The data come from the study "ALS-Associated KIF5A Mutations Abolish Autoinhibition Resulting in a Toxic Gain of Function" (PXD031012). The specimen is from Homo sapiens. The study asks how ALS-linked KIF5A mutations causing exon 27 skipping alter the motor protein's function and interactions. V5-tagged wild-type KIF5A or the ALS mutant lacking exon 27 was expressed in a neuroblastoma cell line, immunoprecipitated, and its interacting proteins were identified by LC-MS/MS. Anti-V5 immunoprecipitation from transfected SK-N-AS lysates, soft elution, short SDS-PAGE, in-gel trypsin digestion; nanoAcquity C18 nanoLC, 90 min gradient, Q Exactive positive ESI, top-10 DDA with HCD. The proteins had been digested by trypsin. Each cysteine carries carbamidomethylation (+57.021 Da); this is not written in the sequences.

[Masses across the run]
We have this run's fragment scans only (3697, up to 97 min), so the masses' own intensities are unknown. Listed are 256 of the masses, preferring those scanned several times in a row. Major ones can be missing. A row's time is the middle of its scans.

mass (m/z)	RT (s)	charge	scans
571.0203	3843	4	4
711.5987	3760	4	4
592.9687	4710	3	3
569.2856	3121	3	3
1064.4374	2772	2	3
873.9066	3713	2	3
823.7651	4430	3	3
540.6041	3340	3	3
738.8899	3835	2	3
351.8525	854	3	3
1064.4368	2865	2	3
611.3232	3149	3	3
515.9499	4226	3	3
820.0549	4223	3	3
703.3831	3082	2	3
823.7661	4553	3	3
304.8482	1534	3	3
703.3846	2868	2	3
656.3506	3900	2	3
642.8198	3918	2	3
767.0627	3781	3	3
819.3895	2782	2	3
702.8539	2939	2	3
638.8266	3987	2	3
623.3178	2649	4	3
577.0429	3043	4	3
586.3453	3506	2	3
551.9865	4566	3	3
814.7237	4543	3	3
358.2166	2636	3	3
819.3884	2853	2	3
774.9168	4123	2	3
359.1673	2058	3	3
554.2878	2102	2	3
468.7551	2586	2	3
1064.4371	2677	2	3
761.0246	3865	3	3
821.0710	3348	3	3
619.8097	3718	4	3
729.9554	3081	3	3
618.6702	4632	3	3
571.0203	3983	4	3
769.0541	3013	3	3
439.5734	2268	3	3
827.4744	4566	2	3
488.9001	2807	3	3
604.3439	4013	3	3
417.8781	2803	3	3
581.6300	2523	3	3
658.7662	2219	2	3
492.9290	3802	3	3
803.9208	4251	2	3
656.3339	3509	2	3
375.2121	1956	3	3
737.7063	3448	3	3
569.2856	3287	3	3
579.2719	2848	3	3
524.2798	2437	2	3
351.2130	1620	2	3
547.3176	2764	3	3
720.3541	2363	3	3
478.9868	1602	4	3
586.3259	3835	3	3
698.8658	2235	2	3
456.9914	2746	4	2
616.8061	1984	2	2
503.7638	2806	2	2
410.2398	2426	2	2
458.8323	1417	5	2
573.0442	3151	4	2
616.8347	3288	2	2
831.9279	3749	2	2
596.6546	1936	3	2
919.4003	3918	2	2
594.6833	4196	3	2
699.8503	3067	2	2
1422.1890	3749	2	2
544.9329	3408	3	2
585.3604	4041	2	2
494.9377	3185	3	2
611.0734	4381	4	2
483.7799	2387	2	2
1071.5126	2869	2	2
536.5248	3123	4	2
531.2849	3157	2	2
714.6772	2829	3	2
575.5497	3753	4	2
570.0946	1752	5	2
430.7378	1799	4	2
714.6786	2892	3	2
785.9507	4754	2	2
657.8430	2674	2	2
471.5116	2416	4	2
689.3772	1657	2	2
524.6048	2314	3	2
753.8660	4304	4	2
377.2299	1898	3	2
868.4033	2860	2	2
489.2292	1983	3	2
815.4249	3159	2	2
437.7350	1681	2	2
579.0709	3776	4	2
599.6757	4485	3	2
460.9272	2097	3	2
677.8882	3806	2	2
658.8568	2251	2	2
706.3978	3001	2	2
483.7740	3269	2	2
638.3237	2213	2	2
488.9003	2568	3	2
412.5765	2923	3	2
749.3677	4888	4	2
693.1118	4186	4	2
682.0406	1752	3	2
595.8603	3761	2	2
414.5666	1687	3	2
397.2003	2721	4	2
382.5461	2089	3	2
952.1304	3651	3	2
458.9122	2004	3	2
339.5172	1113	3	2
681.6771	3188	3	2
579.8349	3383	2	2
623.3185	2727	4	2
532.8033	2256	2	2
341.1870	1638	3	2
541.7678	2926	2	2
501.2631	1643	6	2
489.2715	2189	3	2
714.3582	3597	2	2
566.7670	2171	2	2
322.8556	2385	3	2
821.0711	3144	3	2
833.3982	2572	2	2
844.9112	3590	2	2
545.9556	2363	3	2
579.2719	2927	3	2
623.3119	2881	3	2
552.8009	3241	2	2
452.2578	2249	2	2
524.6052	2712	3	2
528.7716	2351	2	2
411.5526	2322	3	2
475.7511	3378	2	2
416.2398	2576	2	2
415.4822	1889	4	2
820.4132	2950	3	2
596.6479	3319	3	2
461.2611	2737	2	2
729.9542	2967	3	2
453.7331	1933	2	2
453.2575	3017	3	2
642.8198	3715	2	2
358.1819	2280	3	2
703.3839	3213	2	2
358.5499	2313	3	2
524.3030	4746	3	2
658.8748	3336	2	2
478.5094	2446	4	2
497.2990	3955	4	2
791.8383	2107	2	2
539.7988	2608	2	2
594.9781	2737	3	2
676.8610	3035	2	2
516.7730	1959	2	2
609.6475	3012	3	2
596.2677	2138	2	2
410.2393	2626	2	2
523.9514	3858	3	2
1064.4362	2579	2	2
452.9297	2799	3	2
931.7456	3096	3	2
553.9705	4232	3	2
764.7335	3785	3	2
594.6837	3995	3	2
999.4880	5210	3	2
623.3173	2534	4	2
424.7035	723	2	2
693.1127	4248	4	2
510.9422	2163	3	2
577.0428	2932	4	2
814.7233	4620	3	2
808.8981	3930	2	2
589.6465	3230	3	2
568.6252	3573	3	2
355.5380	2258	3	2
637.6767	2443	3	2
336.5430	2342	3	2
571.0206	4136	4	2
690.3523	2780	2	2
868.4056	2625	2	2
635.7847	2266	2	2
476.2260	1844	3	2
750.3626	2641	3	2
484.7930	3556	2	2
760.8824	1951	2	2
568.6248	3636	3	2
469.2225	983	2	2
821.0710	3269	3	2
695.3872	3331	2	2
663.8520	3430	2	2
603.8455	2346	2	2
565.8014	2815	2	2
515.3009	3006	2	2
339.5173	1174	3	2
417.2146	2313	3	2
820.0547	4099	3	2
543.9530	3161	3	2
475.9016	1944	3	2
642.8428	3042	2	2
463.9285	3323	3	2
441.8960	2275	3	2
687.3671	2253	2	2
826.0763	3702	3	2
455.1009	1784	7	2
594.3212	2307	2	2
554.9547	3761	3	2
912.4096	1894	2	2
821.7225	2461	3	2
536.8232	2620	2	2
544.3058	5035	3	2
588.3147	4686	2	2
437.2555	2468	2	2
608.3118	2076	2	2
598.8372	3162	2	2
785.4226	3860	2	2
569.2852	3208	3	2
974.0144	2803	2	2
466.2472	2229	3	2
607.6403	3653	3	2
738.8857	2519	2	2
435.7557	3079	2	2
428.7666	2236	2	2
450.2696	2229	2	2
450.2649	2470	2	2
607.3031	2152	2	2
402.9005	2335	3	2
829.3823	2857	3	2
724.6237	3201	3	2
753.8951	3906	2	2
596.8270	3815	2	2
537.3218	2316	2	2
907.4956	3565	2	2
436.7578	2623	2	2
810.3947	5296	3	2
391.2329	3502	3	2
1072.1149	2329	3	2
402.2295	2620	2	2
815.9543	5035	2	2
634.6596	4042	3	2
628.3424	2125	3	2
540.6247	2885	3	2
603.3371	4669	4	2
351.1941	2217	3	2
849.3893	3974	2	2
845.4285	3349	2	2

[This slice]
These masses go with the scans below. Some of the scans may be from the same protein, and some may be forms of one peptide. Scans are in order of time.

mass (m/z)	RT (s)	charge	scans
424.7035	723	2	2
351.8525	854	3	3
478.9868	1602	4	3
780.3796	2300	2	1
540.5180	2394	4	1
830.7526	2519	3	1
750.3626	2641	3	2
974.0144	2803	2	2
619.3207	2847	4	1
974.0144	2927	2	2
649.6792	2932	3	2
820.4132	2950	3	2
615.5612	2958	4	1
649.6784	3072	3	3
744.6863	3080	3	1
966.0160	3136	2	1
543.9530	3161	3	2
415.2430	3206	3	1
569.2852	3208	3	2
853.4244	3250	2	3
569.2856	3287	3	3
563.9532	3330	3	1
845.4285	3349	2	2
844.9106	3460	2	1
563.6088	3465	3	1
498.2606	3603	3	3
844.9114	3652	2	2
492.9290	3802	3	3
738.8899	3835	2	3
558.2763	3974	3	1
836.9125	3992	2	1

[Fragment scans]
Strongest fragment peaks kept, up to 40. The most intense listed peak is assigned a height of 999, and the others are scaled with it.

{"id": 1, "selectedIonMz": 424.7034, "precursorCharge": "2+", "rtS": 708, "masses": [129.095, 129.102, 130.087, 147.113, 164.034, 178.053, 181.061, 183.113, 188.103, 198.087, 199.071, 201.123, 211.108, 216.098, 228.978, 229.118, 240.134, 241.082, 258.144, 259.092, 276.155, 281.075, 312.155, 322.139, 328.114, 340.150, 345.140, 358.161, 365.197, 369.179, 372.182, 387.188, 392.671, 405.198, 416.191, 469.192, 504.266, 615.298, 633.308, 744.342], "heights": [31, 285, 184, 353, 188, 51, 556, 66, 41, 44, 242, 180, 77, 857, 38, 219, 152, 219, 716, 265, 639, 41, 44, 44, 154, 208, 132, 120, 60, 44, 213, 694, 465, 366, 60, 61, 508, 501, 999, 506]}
Assignments:
mz,ion
147.113,y1
276.155,y2
405.198,y3
504.266,y4
633.308,y5
216.098,b2
345.140,b3
129.102,y1-18
130.087,y1-17
258.144,y2-18
387.188,y3-18
615.298,y5-18
744.342,y6-17
372.182,y6-18(2+)
198.087,b2-18
199.071,b2-17
328.114,b3-17
188.103,a2
416.191,precursor-17(2+)
201.123,internal EV-28
211.108,internal EV-18
229.118,internal EV
241.082,internal EE-18
259.092,internal EE
340.150,internal EVE-18
358.161,internal EVE
ID: SQEVEEK (98%)

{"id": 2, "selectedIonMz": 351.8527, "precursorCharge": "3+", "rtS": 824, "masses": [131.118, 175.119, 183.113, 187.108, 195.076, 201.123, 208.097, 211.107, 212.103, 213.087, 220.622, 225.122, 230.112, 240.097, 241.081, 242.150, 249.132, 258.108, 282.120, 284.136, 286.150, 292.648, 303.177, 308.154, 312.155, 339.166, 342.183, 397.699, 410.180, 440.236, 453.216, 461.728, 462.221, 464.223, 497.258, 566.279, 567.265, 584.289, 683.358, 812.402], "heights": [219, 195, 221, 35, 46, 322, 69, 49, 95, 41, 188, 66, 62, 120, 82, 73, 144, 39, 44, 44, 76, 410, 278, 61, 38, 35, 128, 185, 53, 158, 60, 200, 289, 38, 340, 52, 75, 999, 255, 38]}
Assignments:
mz,ion
175.119,y1
303.177,y2
440.236,y3
220.622,y3(2+)
497.258,y4
249.132,y4(2+)
584.289,y5
292.648,y5(2+)
683.358,y6
342.183,y6(2+)
812.402,y7
242.150,b2
286.150,y2-17
566.279,y5-18
567.265,y5-17
284.136,y5-17(2+)
397.699,y7-18(2+)
461.728,y8-18(2+)
462.221,y8-17(2+)
225.122,b2-17
187.108,internal VS
230.112,internal QE-28
240.097,internal QE-18
258.108,internal QE
282.120,internal SGH
410.180,internal SGHQ
ID: LQEVSGHQR (99%)

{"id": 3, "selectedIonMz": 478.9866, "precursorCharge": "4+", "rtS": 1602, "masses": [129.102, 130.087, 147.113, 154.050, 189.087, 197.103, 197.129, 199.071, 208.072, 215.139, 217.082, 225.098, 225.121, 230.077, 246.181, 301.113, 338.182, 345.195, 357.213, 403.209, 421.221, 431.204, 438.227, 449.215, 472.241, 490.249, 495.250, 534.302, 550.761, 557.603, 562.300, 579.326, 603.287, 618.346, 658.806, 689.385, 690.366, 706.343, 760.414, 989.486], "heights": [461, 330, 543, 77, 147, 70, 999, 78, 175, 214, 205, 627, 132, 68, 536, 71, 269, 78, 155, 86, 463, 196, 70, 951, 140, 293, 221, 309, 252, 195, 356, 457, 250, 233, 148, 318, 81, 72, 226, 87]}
Assignments:
mz,ion
147.113,y1
246.181,y2
490.249,y4
618.346,y5
689.385,y6
345.195,y6(2+)
760.414,y7
438.227,y8(2+)
989.486,y9
495.250,y9(2+)
603.287,y11(2+)
557.603,y15(3+)
129.102,y1-18
130.087,y1-17
357.213,y3-18
472.241,y4-18
550.761,y10-18(2+)
658.806,y12-17(2+)
225.121,b2-18
449.215,b4-18
562.300,b5-18
215.139,a2
189.087,internal SE-28
197.103,internal SH-28
199.071,internal SE-18
217.082,internal SE
225.098,internal SH
230.077,internal ND
301.113,internal NDA
338.182,internal LSH
ID: ELSHLQSENDAAKDEVK (99%)

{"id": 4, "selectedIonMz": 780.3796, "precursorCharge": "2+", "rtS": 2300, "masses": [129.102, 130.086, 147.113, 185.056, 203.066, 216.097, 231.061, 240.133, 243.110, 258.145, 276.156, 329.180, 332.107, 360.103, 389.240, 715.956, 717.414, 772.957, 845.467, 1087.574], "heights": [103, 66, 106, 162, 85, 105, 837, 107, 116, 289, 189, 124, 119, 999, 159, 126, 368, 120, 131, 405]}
Assignments:
mz,ion
147.113,y1
276.156,y2
389.240,y3
717.414,y6
845.467,y7
1087.574,y9
231.061,b2
360.103,b3
129.102,y1-18
130.086,y1-17
258.145,y2-18
203.066,a2
332.107,a3
216.097,internal QS
243.110,internal NQ
329.180,internal SQL
ID: DDEINQQSQLIEK (99%)

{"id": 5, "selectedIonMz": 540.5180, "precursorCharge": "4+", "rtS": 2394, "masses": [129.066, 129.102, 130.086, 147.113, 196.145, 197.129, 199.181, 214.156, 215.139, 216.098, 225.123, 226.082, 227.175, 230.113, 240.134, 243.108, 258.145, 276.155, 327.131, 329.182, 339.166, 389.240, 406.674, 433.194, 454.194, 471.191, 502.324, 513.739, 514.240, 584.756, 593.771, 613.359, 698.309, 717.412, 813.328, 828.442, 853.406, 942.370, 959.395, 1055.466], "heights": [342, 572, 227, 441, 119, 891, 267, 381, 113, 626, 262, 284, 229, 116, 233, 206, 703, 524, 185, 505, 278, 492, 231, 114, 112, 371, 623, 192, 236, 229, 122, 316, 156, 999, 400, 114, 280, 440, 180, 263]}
Compared with scan 4, this peptide measures about 599.30 Da heavier. Shared peaks include that scan's y1, y2, y3 and y6. Shifted by that mass: that scan's b3 to 959.395 (b8 here).
Assignments:
mz,ion
147.113,y1
276.155,y2
389.240,y3
502.324,y4
717.412,y6
959.395,b8
593.771,b10(2+)
129.102,y1-18
130.086,y1-17
258.145,y2-18
613.359,y5-17
828.442,y7-17
225.123,b2-17
339.166,b3-18
454.194,b4-18
813.328,b7-17
406.674,b7-18(2+)
942.370,b8-17
471.191,b8-18(2+)
584.756,b10-18(2+)
214.156,a2
329.182,a3
199.181,internal LI-28
216.098,internal QS
227.175,internal LI
243.108,internal NQ
ID: QLDDKDDEINQQSQLIEK (90%)

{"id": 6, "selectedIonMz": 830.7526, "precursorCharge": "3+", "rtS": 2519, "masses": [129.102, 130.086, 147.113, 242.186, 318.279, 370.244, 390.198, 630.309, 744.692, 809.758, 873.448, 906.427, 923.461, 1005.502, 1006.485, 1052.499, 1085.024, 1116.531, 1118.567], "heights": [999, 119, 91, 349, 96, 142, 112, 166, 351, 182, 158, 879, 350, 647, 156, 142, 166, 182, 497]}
Assignments:
mz,ion
147.113,y1
390.198,y3
906.427,y8
1005.502,y9
923.461,y16(2+)
242.186,b2
370.244,b3
873.448,b7
129.102,y1-18
130.086,y1-17
1052.499,y18-17(2+)
1116.531,y19-17(2+)
ID: LKQQM[Oxidation]LDQEELLVSTRGDNEK (99%)

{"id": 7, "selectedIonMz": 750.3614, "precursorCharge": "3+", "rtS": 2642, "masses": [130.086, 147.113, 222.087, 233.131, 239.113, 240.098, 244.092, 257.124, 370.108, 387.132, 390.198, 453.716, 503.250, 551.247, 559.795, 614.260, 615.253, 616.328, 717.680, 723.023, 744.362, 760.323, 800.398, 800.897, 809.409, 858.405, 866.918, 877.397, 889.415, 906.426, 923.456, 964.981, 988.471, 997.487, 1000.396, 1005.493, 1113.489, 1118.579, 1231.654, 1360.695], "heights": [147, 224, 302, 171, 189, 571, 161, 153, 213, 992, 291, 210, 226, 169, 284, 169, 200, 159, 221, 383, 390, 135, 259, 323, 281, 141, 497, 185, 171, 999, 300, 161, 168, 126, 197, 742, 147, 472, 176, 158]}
Relative to scan 6, this peptide measures about 241.17 Da lighter. Recurring here: scan 6's y1, y3, y8, y9 and y16(2+).
Assignments:
mz,ion
147.113,y1
390.198,y3
906.426,y8
453.716,y8(2+)
1005.493,y9
503.250,y9(2+)
1118.579,y10
559.795,y10(2+)
1231.654,y11
616.328,y11(2+)
1360.695,y12
809.409,y14(2+)
866.918,y15(2+)
923.456,y16(2+)
257.124,b2
760.323,b6
130.086,y1-17
988.471,y9-17
800.398,y14-18(2+)
800.897,y14-17(2+)
858.405,y15-17(2+)
239.113,b2-18
240.098,b2-17
387.132,b3-17
614.260,b5-18
1000.396,b8-18
1113.489,b9-18
744.362,precursor-18(3+)
244.092,internal DQ
ID: QQM[Oxidation]LDQEELLVSTRGDNEK (99%)

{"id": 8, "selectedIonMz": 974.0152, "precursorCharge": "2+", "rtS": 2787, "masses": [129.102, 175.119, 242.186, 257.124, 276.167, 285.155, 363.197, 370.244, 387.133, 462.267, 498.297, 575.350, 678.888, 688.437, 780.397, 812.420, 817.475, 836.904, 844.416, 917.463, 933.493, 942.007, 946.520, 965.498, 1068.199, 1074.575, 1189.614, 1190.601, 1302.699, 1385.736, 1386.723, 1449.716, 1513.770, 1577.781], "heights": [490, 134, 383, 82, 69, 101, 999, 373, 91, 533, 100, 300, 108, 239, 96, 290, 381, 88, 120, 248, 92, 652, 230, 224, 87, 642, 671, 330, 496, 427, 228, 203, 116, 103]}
Relative to scan 6, the neutral mass is about 543.22 Da lighter. The peaks in common include that scan's b2 and b3. Moved by the same mass: that scan's y8 to 363.197 (y3 here).
Assignments:
mz,ion
175.119,y1
276.167,y2
363.197,y3
462.267,y4
575.350,y5
688.437,y6
817.475,y7
946.520,y8
1074.575,y9
1189.614,y10
1302.699,y11
1449.716,y12
1577.781,y13
917.463,y15(2+)
242.186,b2
370.244,b3
498.297,b4
780.397,y13-18(2+)
844.416,y14-18(2+)
942.007,precursor-64(2+)
965.498,precursor-17(2+)
257.124,internal QQ
ID: LKQQM[Oxidation]LDQEELLVSTR (99%)

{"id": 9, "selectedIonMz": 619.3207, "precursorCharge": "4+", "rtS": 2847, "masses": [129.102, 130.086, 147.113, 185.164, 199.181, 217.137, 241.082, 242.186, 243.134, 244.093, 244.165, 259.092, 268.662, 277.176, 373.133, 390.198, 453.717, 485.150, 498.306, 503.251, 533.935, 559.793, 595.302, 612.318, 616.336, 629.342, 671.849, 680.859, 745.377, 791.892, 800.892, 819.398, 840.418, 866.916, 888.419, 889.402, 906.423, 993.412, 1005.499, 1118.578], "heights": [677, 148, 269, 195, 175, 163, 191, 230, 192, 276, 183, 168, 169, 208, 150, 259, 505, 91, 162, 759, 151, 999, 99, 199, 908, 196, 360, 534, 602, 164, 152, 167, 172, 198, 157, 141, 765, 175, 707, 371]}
Compared with scan 6, the neutral mass is about 15.98 Da lighter. Recurring here: that scan's b2, y1, y3, y8 and y9.
Assignments:
mz,ion
147.113,y1
390.198,y3
819.398,y7
906.423,y8
453.717,y8(2+)
1005.499,y9
503.251,y9(2+)
1118.578,y10
559.793,y10(2+)
616.336,y11(2+)
680.859,y12(2+)
745.377,y13(2+)
866.916,y15(2+)
242.186,b2
498.306,b4
629.342,b5
129.102,y1-18
130.086,y1-17
888.419,y8-18
889.402,y8-17
671.849,y12-18(2+)
800.892,y14-17(2+)
612.318,b5-17
241.082,internal EE-18
243.134,internal EL
244.093,internal DQ
259.092,internal EE
373.133,internal DQE
ID: LKQQMLDQEELLVSTRGDNEK (99%)

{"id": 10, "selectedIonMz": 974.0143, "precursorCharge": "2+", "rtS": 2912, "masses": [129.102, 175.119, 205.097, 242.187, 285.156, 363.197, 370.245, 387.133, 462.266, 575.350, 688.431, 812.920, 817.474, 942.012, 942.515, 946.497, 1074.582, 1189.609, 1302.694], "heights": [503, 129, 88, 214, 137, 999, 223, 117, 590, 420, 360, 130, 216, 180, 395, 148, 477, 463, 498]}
The same precursor as scan 8, but 2 min later. Shared peaks include scan 8's y3, y4, y5, y6, y7, y9, y10 and y11.
Assignments:
mz,ion
175.119,y1
363.197,y3
462.266,y4
575.350,y5
688.431,y6
817.474,y7
1074.582,y9
1189.609,y10
1302.694,y11
242.187,b2
370.245,b3
942.012,precursor-64(2+)
942.515,precursor-64(2+) iso1
ID: LKQQM[Oxidation]LDQEELLVSTR (99%)

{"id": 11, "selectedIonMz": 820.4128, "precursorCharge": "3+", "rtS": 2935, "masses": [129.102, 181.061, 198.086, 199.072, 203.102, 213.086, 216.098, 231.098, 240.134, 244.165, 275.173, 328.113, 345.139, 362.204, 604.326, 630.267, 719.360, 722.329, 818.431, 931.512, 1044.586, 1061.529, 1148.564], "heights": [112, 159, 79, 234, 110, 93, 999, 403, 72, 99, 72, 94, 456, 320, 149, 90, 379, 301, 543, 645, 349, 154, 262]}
Assignments:
mz,ion
275.173,y2
362.204,y3
604.326,y5
719.360,y6
818.431,y7
931.512,y8
1044.586,y9
216.098,b2
345.139,b3
129.102,y1-18
198.086,b2-18
199.072,b2-17
328.113,b3-17
1148.564,b20-17(2+)
ID: SQEVEEKSQQNQLLVDELSQK (90%)

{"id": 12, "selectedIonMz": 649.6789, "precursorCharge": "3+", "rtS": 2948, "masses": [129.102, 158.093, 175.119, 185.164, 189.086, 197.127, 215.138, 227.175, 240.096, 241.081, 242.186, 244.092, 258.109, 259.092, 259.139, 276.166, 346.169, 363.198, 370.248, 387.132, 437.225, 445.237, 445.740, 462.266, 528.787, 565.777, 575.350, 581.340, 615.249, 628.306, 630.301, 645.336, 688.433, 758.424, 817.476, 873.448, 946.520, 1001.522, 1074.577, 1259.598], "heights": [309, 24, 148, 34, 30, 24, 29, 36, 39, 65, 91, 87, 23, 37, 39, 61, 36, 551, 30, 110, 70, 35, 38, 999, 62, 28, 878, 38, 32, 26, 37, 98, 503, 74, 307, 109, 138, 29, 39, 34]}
The same neutral mass as scan 10, at another charge. The peaks in common include scan 10's b3, y1, y3, y4, y5, y6, y7 and y9.
Assignments:
mz,ion
175.119,y1
276.166,y2
363.198,y3
462.266,y4
575.350,y5
688.433,y6
817.476,y7
946.520,y8
1074.577,y9
242.186,b2
370.248,b3
645.336,b5
758.424,b6
873.448,b7
437.225,b7(2+)
565.777,b9(2+)
1259.598,b10
630.301,b10(2+)
158.093,y1-17
259.139,y2-17
346.169,y3-17
445.237,y4-17
528.787,y9-18(2+)
581.340,b5-64
628.306,b5-17
189.086,internal ST
227.175,internal LL
240.096,internal QE-18
241.081,internal EE-18
244.092,internal DQ
258.109,internal QE
259.092,internal EE
ID: LKQQM[Oxidation]LDQEELLVSTR (98%)

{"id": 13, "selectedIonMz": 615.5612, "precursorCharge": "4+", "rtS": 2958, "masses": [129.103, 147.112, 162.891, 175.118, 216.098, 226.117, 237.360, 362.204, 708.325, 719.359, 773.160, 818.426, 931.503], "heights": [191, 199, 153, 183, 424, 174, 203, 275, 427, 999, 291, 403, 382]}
The same neutral mass as scan 11, in a different charge state and at about the same time. The peaks in common include that scan's b2, y3, y6, y7 and y8.
Assignments:
mz,ion
147.112,y1
362.204,y3
719.359,y6
818.426,y7
931.503,y8
216.098,b2
708.325,b12(2+)
129.103,y1-18
ID: SQEVEEKSQQNQLLVDELSQK (90%)

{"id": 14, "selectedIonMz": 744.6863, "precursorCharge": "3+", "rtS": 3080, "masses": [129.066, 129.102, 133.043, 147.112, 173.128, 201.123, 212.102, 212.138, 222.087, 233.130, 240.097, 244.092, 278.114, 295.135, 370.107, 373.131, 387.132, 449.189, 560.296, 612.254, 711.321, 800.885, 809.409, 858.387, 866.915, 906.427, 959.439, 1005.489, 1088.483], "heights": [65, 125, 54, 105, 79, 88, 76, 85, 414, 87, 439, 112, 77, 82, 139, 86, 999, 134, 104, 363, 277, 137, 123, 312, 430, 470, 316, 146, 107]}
Against scan 7, the neutral mass is about 17.03 Da lighter. Recurring here: scan 7's y1, y8, y9, y14(2+) and y15(2+). Moved by the same mass: that scan's b2 to 240.097.
Assignments:
mz,ion
147.112,y1
906.427,y8
1005.489,y9
809.409,y14(2+)
866.915,y15(2+)
240.097,b2
387.132,b3
129.102,y1-18
800.885,y14-17(2+)
222.087,b2-18
370.107,b3-17
212.102,a2
244.092,internal DQ
373.131,internal DQE
ID: [Gln->pyro-Glu]-QQM[Oxidation]LDQEELLVSTRGDNEK (90%)

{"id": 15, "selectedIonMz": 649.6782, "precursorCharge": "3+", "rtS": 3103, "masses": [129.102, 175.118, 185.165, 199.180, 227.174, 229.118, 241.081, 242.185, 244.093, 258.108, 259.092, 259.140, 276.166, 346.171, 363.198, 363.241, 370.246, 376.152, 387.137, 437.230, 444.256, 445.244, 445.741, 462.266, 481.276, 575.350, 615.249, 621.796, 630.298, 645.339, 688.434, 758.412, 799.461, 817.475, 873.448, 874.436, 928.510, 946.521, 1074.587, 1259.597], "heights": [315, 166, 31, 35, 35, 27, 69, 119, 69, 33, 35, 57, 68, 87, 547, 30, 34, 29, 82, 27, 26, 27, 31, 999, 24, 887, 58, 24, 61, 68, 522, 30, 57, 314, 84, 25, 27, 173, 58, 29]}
The same neutral mass as scan 10, at another charge, but 3 min later. Recurring here: that scan's b3, y1, y3, y4, y5, y6, y7 and y9.
Assignments:
mz,ion
175.118,y1
276.166,y2
363.198,y3
462.266,y4
575.350,y5
688.434,y6
817.475,y7
946.521,y8
1074.587,y9
242.185,b2
370.246,b3
645.339,b5
873.448,b7
437.230,b7(2+)
1259.597,b10
630.298,b10(2+)
259.140,y2-17
346.171,y3-17
444.256,y4-18
445.244,y4-17
799.461,y7-18
928.510,y8-18
481.276,b4-17
199.180,internal LL-28
227.174,internal LL
229.118,internal LD
241.081,internal EE-18
244.093,internal DQ
258.108,internal QE
259.092,internal EE
376.152,internal M[Oxidation]LD
ID: LKQQM[Oxidation]LDQEELLVSTR (95%)

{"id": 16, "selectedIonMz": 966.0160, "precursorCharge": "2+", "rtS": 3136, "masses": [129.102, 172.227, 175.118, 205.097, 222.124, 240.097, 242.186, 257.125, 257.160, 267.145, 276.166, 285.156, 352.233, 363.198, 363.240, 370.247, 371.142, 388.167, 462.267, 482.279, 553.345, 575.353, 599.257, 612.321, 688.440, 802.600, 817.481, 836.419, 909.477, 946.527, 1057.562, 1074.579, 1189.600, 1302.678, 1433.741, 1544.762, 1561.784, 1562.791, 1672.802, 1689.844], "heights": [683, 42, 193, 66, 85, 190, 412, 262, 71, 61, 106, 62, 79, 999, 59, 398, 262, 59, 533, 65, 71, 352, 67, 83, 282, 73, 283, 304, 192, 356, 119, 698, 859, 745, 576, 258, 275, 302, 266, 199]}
Relative to scan 15, this peptide measures about 16.00 Da lighter. Shared peaks include scan 15's y2, y3, y4, y5, y6, y7, y8 and y9.
Assignments:
mz,ion
175.118,y1
276.166,y2
363.198,y3
462.267,y4
575.353,y5
688.440,y6
817.481,y7
946.527,y8
1074.579,y9
1189.600,y10
1302.678,y11
1433.741,y12
1561.784,y13
1689.844,y14
909.477,y15(2+)
242.186,b2
370.247,b3
1057.562,y9-17
1544.762,y13-17
1672.802,y14-17
836.419,y14-18(2+)
352.233,b3-18
612.321,b5-17
257.125,internal QQ
257.160,internal KQ
388.167,internal QQM
1562.791,y13 iso1
ID: LKQQMLDQEELLVSTR (99%)

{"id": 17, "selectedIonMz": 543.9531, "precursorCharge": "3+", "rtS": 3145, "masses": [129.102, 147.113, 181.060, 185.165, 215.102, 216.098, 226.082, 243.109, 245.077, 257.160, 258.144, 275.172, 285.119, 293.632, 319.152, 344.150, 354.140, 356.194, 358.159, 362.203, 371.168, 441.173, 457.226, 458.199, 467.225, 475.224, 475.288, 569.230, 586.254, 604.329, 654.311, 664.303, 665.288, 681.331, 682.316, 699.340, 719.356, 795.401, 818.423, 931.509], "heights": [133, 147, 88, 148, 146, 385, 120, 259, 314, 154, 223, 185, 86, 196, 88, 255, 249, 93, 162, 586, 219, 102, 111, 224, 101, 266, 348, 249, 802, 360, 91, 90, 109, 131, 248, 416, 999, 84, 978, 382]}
Relative to scan 13, the neutral mass is about 829.38 Da lighter. Recurring here: that scan's b2, y1, y3, y6, y7 and y8.
Assignments:
mz,ion
147.113,y1
275.172,y2
362.203,y3
475.288,y4
604.329,y5
719.356,y6
818.423,y7
931.509,y8
216.098,b2
458.199,b4
586.254,b5
699.340,b6
129.102,y1-18
257.160,y2-18
258.144,y2-17
441.173,b4-17
569.230,b5-17
681.331,b6-18
682.316,b6-17
795.401,b7-17
215.102,internal VD
243.109,internal QN
245.077,internal DE
356.194,internal NQL
358.159,internal DEL
371.168,internal QQN
457.226,internal LVDE
ID: SQQNQLLVDELSQK (99%)

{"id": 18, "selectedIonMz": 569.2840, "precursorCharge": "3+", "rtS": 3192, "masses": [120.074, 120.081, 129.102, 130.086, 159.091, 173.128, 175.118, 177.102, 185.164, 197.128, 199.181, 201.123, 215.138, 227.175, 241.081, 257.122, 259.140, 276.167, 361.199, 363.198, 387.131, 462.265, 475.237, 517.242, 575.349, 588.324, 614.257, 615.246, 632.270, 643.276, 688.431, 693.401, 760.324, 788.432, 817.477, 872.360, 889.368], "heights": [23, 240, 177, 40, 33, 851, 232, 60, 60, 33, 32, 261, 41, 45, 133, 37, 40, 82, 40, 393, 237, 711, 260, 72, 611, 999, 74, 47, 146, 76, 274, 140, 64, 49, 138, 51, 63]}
Compared with scan 15, this peptide measures about 241.18 Da lighter. Recurring here: that scan's y1, y2, y3, y4, y5, y6 and y7. Moved by the same mass: scan 15's b7 to 632.270 (b5 here).
Assignments:
mz,ion
175.118,y1
276.167,y2
363.198,y3
462.265,y4
575.349,y5
688.431,y6
817.477,y7
257.122,b2
517.242,b4
632.270,b5
760.324,b6
889.368,b7
259.140,y2-17
387.131,b3-17
614.257,b5-18
615.246,b5-17
199.181,internal LL-28
227.175,internal LL
ID: QQM[Oxidation]LDQEELLVSTR (99%)

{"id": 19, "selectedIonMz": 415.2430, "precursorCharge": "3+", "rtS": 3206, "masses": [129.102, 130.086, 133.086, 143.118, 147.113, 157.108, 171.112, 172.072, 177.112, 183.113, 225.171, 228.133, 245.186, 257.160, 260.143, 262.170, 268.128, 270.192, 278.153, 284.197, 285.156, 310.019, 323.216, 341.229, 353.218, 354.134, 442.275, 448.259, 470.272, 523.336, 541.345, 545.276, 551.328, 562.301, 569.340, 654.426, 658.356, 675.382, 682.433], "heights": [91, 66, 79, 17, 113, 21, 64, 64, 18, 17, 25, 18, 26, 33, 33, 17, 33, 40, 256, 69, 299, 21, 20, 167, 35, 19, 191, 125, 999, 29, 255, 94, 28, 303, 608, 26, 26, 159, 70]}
Assignments:
mz,ion
147.113,y1
278.153,y2
448.259,y4
562.301,y5
675.382,y6
270.192,b2
341.229,b3
470.272,b4
569.340,b5
129.102,y1-18
130.086,y1-17
260.143,y2-18
545.276,y5-17
658.356,y6-17
323.216,b3-18
551.328,b5-18
442.275,a4
541.345,a5
143.118,internal GL-28
171.112,internal GL
172.072,internal NG
228.133,internal LN
285.156,internal LNG
ID: RIAEVLNGLMK (99%)

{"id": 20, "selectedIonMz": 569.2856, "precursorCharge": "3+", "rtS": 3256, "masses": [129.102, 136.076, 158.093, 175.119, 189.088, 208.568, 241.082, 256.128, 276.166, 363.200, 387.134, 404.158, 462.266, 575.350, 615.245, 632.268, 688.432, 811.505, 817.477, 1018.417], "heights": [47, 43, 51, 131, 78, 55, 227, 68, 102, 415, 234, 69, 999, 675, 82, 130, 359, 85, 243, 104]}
The same precursor as scan 18. Recurring here: scan 18's b5, y1, y2, y3, y4, y5, y6 and y7.
Assignments:
mz,ion
175.119,y1
276.166,y2
363.200,y3
462.266,y4
575.350,y5
688.432,y6
817.477,y7
404.158,b3
632.268,b5
1018.417,b8
158.093,y1-17
387.134,b3-17
615.245,b5-17
189.088,internal ST
ID: QQM[Oxidation]LDQEELLVSTR (99%)

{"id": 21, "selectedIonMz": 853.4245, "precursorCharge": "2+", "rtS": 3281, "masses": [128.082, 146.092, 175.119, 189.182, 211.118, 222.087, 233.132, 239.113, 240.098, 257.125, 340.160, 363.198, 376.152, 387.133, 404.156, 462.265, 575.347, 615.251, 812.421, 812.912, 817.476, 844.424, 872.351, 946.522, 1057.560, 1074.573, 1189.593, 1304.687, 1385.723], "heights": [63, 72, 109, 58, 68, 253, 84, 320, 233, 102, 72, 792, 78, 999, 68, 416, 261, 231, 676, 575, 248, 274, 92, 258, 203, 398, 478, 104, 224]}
The same neutral mass as scan 20, at another charge and at about the same time. The peaks in common include scan 20's b3, y1, y3, y4, y5 and y7.
Assignments:
mz,ion
175.119,y1
363.198,y3
462.265,y4
575.347,y5
817.476,y7
946.522,y8
1074.573,y9
1189.593,y10
257.125,b2
404.156,b3
1057.560,y9-17
1385.723,y12-64
239.113,b2-18
240.098,b2-17
340.160,b3-64
387.133,b3-17
615.251,b5-17
872.351,b7-17
844.424,precursor-18(2+)
376.152,internal M[Oxidation]LD
ID: QQM[Oxidation]LDQEELLVSTR (99%)

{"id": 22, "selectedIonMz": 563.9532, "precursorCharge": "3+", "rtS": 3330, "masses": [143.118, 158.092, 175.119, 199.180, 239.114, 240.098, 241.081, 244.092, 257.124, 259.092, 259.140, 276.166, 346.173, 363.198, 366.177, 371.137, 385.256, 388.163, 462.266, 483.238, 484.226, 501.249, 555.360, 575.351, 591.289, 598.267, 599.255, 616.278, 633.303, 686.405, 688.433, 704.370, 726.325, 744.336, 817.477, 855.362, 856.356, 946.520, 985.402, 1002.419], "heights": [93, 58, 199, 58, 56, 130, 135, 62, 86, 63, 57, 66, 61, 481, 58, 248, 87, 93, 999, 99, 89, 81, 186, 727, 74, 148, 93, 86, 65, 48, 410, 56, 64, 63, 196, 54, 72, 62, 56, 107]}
Against scan 18, the neutral mass is about 15.99 Da lighter. The peaks in common include scan 18's b2, y1, y2, y3, y4, y5, y6 and y7. Moved by the same mass: scan 18's b4 to 501.249, b5 to 616.278, b6 to 744.336.
Assignments:
mz,ion
175.119,y1
276.166,y2
363.198,y3
462.266,y4
575.351,y5
688.433,y6
817.477,y7
946.520,y8
257.124,b2
388.163,b3
501.249,b4
616.278,b5
744.336,b6
1002.419,b8
158.092,y1-17
259.140,y2-17
346.173,y3-17
239.114,b2-18
240.098,b2-17
371.137,b3-17
483.238,b4-18
484.226,b4-17
598.267,b5-18
599.255,b5-17
726.325,b6-18
855.362,b7-18
856.356,b7-17
241.081,internal EE-18
244.092,internal DQ
259.092,internal EE
ID: QQMLDQEELLVSTR (99%)

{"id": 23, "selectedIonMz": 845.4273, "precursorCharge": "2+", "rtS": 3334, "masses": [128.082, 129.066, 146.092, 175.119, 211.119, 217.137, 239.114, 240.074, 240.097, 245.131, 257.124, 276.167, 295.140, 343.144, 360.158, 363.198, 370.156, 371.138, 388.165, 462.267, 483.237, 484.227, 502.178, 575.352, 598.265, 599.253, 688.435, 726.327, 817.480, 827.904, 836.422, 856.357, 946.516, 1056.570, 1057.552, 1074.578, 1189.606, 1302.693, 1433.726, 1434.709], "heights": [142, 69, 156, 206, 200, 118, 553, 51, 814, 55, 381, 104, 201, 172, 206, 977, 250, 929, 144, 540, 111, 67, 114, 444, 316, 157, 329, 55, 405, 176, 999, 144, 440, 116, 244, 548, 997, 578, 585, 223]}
The same neutral mass as scan 22, in a different charge state and at about the same time. Recurring here: scan 22's y1, y2, y3, y4, y5, y6, y7 and y8.
Assignments:
mz,ion
175.119,y1
276.167,y2
363.198,y3
462.267,y4
575.352,y5
688.435,y6
817.480,y7
946.516,y8
1074.578,y9
1189.606,y10
1302.693,y11
1433.726,y12
257.124,b2
388.165,b3
1056.570,y9-18
1057.552,y9-17
239.114,b2-18
240.097,b2-17
370.156,b3-18
371.138,b3-17
483.237,b4-18
484.227,b4-17
598.265,b5-18
599.253,b5-17
726.327,b6-18
856.357,b7-17
836.422,precursor-18(2+)
217.137,internal ML-28
245.131,internal ML
360.158,internal MLD
502.178,internal DQEE
ID: QQMLDQEELLVSTR (99%)

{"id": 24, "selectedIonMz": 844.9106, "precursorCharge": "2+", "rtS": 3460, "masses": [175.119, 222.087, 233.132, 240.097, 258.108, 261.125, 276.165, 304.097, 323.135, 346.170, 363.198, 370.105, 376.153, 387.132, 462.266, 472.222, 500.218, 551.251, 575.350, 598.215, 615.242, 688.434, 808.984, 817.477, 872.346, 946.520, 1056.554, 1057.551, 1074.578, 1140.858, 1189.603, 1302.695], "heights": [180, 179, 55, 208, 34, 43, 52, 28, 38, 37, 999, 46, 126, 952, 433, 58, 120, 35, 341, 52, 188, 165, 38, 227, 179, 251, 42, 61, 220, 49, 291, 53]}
Relative to scan 18, this peptide measures about 17.02 Da lighter. The peaks in common include that scan's y1, y2, y3, y4, y5, y6 and y7. Moved by the same mass: scan 18's b2 to 240.097, b4 to 500.218, b5 to 615.242, b7 to 872.346.
Assignments:
mz,ion
175.119,y1
276.165,y2
363.198,y3
462.266,y4
575.350,y5
688.434,y6
817.477,y7
946.520,y8
1074.578,y9
1189.603,y10
1302.695,y11
240.097,b2
387.132,b3
500.218,b4
615.242,b5
872.346,b7
346.170,y3-17
1057.551,y9-17
222.087,b2-18
323.135,b3-64
370.105,b3-17
598.215,b5-17
472.222,a4
233.132,internal M[Oxidation]L-28
258.108,internal QE
261.125,internal M[Oxidation]L
376.153,internal M[Oxidation]LD
ID: [Gln->pyro-Glu]-QQM[Oxidation]LDQEELLVSTR (99%)

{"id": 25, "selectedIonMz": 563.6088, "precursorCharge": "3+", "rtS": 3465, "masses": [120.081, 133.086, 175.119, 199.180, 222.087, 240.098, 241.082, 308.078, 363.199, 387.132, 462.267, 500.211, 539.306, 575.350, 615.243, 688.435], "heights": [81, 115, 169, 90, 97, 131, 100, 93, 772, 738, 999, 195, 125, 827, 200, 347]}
Same neutral mass as scan 24, at another charge and at about the same time. The peaks in common include scan 24's b3, b4, b5, y1, y3, y4, y5 and y6.
Assignments:
mz,ion
175.119,y1
363.199,y3
462.267,y4
575.350,y5
688.435,y6
240.098,b2
387.132,b3
500.211,b4
615.243,b5
222.087,b2-18
ID: [Gln->pyro-Glu]-QQM[Oxidation]LDQEELLVSTR (99%)

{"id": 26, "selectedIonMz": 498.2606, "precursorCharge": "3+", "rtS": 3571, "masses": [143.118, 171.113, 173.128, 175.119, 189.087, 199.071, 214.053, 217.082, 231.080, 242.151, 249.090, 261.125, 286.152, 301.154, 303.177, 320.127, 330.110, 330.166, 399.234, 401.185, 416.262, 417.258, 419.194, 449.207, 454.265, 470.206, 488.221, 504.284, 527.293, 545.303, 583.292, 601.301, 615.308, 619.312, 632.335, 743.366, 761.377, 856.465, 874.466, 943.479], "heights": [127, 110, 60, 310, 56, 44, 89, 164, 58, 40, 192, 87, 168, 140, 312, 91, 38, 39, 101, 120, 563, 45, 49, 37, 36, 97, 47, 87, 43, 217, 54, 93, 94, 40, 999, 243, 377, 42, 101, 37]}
Assignments:
mz,ion
175.119,y1
303.177,y2
416.262,y3
545.303,y4
632.335,y5
761.377,y6
874.466,y7
171.113,b2
419.194,b4
619.312,b6
286.152,y2-17
399.234,y3-17
527.293,y4-18
615.308,y5-17
743.366,y6-18
943.479,y8-18
401.185,b4-18
601.301,b6-18
143.118,a2
189.087,internal ES-28
199.071,internal ES-18
217.082,internal ES
231.080,internal TM[Oxidation]-18
242.151,internal LQ
249.090,internal TM[Oxidation]
261.125,internal M[Oxidation]L
320.127,internal ATM[Oxidation]
330.166,internal SLE
449.207,internal TM[Oxidation]LS
ID: VATM[Oxidation]LSLESELQR (99%)

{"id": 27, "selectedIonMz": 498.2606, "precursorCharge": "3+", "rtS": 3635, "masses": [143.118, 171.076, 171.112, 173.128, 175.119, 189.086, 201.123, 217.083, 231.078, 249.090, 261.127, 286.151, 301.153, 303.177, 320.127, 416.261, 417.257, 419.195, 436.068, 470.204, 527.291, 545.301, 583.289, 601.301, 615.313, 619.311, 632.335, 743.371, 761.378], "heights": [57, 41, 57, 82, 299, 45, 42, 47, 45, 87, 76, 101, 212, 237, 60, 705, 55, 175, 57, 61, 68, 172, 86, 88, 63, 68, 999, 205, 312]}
The same precursor as scan 26. Shared peaks include scan 26's b4, b6, y1, y2, y3, y4, y5 and y6.
Assignments:
mz,ion
175.119,y1
303.177,y2
416.261,y3
545.301,y4
632.335,y5
761.378,y6
171.112,b2
419.195,b4
619.311,b6
286.151,y2-17
527.291,y4-18
615.313,y5-17
743.371,y6-18
601.301,b6-18
143.118,a2
173.128,internal LS-28
189.086,internal ES-28
201.123,internal LS
217.083,internal ES
231.078,internal TM[Oxidation]-18
249.090,internal TM[Oxidation]
261.127,internal M[Oxidation]L
320.127,internal ATM[Oxidation]
ID: VATM[Oxidation]LSLESELQR (99%)

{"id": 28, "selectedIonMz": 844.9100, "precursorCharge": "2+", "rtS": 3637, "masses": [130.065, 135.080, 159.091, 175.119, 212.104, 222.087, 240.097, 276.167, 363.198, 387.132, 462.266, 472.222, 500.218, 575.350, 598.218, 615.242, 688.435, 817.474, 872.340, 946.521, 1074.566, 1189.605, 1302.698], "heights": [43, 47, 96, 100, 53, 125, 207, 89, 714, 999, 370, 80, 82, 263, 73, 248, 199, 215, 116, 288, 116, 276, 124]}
The same neutral mass as scan 25, in a different charge state, but 3 min later. The peaks in common include scan 25's b3, b4, b5, y1, y3, y4, y5 and y6.
Assignments:
mz,ion
175.119,y1
276.167,y2
363.198,y3
462.266,y4
575.350,y5
688.435,y6
817.474,y7
946.521,y8
1074.566,y9
1189.605,y10
1302.698,y11
240.097,b2
387.132,b3
500.218,b4
615.242,b5
872.340,b7
222.087,b2-18
598.218,b5-17
212.104,a2
472.222,a4
ID: [Gln->pyro-Glu]-QQM[Oxidation]LDQEELLVSTR (99%)

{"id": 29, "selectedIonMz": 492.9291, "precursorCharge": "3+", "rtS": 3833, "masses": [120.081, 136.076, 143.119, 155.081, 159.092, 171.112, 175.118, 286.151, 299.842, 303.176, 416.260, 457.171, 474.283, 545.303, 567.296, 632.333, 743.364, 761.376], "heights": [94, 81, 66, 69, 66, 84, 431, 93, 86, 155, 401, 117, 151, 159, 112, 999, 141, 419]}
Against scan 26, the neutral mass is about 15.99 Da lighter. Shared peaks include that scan's b2, y1, y2, y3, y4, y5 and y6.
Assignments:
mz,ion
175.118,y1
303.176,y2
416.260,y3
545.303,y4
632.333,y5
761.376,y6
171.112,b2
286.151,y2-17
743.364,y6-18
143.119,a2
ID: VATMLSLESELQR (99%)

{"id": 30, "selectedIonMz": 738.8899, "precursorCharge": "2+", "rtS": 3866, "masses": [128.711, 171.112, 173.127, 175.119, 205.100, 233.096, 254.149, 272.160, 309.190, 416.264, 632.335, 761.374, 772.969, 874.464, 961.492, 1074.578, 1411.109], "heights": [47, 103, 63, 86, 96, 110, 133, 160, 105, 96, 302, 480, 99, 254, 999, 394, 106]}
Same neutral mass as scan 29, at another charge. The peaks in common include scan 29's b2, y1, y3, y5 and y6.
Assignments:
mz,ion
175.119,y1
416.264,y3
632.335,y5
761.374,y6
874.464,y7
961.492,y8
1074.578,y9
171.112,b2
272.160,b3
254.149,b3-18
205.100,internal TM-28
233.096,internal TM
ID: VATMLSLESELQR (99%)

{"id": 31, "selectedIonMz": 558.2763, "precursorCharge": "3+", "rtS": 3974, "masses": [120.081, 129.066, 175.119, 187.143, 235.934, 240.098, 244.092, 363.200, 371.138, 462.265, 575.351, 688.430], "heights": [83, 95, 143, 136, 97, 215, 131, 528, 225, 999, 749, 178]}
Against scan 25, the neutral mass is about 16.00 Da lighter. Shared peaks include that scan's b2, y1, y3, y4, y5 and y6. Moved by the same mass: scan 25's b3 to 371.138.
Assignments:
mz,ion
175.119,y1
363.200,y3
462.265,y4
575.351,y5
688.430,y6
240.098,b2
371.138,b3
244.092,internal DQ
ID: [Gln->pyro-Glu]-QQMLDQEELLVSTR (99%)

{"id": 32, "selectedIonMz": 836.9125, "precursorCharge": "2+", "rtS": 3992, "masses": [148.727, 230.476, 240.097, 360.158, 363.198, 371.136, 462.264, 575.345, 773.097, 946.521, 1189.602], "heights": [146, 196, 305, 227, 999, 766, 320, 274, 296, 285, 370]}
Same neutral mass as scan 31, at another charge and at about the same time. Shared peaks include scan 31's b2, b3, y3, y4 and y5.
Assignments:
mz,ion
363.198,y3
462.264,y4
575.345,y5
946.521,y8
1189.602,y10
240.097,b2
371.136,b3
360.158,internal MLD
ID: [Gln->pyro-Glu]-QQMLDQEELLVSTR (99%)

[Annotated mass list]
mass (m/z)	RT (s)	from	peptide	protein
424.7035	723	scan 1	SQEVEEK	KIF5A
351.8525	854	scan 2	LQEVSGHQR	KIF5A
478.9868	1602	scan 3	ELSHLQSENDAAKDEVK	KIF5A
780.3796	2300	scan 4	DDEINQQSQLIEK	KIF5A
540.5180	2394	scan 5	QLDDKDDEINQQSQLIEK	KIF5A
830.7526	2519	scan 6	LKQQM[Oxidation]LDQEELLVSTRGDNEK	KIF5A
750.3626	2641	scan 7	QQM[Oxidation]LDQEELLVSTRGDNEK	KIF5A
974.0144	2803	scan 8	LKQQM[Oxidation]LDQEELLVSTR	KIF5A
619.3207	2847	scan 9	LKQQMLDQEELLVSTRGDNEK	KIF5A
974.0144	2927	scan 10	LKQQM[Oxidation]LDQEELLVSTR	KIF5A
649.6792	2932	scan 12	LKQQM[Oxidation]LDQEELLVSTR	KIF5A
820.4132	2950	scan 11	SQEVEEKSQQNQLLVDELSQK	KIF5A
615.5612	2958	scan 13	SQEVEEKSQQNQLLVDELSQK	KIF5A
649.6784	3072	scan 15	LKQQM[Oxidation]LDQEELLVSTR	KIF5A
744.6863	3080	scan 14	[Gln->pyro-Glu]-QQM[Oxidation]LDQEELLVSTRGDNEK	KIF5A
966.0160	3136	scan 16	LKQQMLDQEELLVSTR	KIF5A
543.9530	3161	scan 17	SQQNQLLVDELSQK	KIF5A
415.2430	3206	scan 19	RIAEVLNGLMK	KIF5A
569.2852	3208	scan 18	QQM[Oxidation]LDQEELLVSTR	KIF5A
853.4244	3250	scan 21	QQM[Oxidation]LDQEELLVSTR	KIF5A
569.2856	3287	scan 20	QQM[Oxidation]LDQEELLVSTR	KIF5A
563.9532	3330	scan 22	QQMLDQEELLVSTR	KIF5A
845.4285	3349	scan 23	QQMLDQEELLVSTR	KIF5A
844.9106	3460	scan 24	[Gln->pyro-Glu]-QQM[Oxidation]LDQEELLVSTR	KIF5A
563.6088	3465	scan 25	[Gln->pyro-Glu]-QQM[Oxidation]LDQEELLVSTR	KIF5A
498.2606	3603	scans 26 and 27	VATM[Oxidation]LSLESELQR	KIF5A
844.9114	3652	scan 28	[Gln->pyro-Glu]-QQM[Oxidation]LDQEELLVSTR	KIF5A
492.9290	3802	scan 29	VATMLSLESELQR	KIF5A
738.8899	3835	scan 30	VATMLSLESELQR	KIF5A
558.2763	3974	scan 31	[Gln->pyro-Glu]-QQMLDQEELLVSTR	KIF5A
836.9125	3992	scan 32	[Gln->pyro-Glu]-QQMLDQEELLVSTR	KIF5A

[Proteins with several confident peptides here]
- Scans 1, 2, 3, 4, 5, 6, 7, 8, 9, 10, 11, 12, 13, 14, 15, 16, 17, 18, 19, 20, 21, 22, 23, 24, 25, 26, 27, 28, 29, 30, 31 and 32: 13 peptides of Kinesin heavy chain isoform 5A (KIF5A, Q12840). These scans cover residues 427-465, 469-485, 502-544 and 546-556 of its 1032 residues.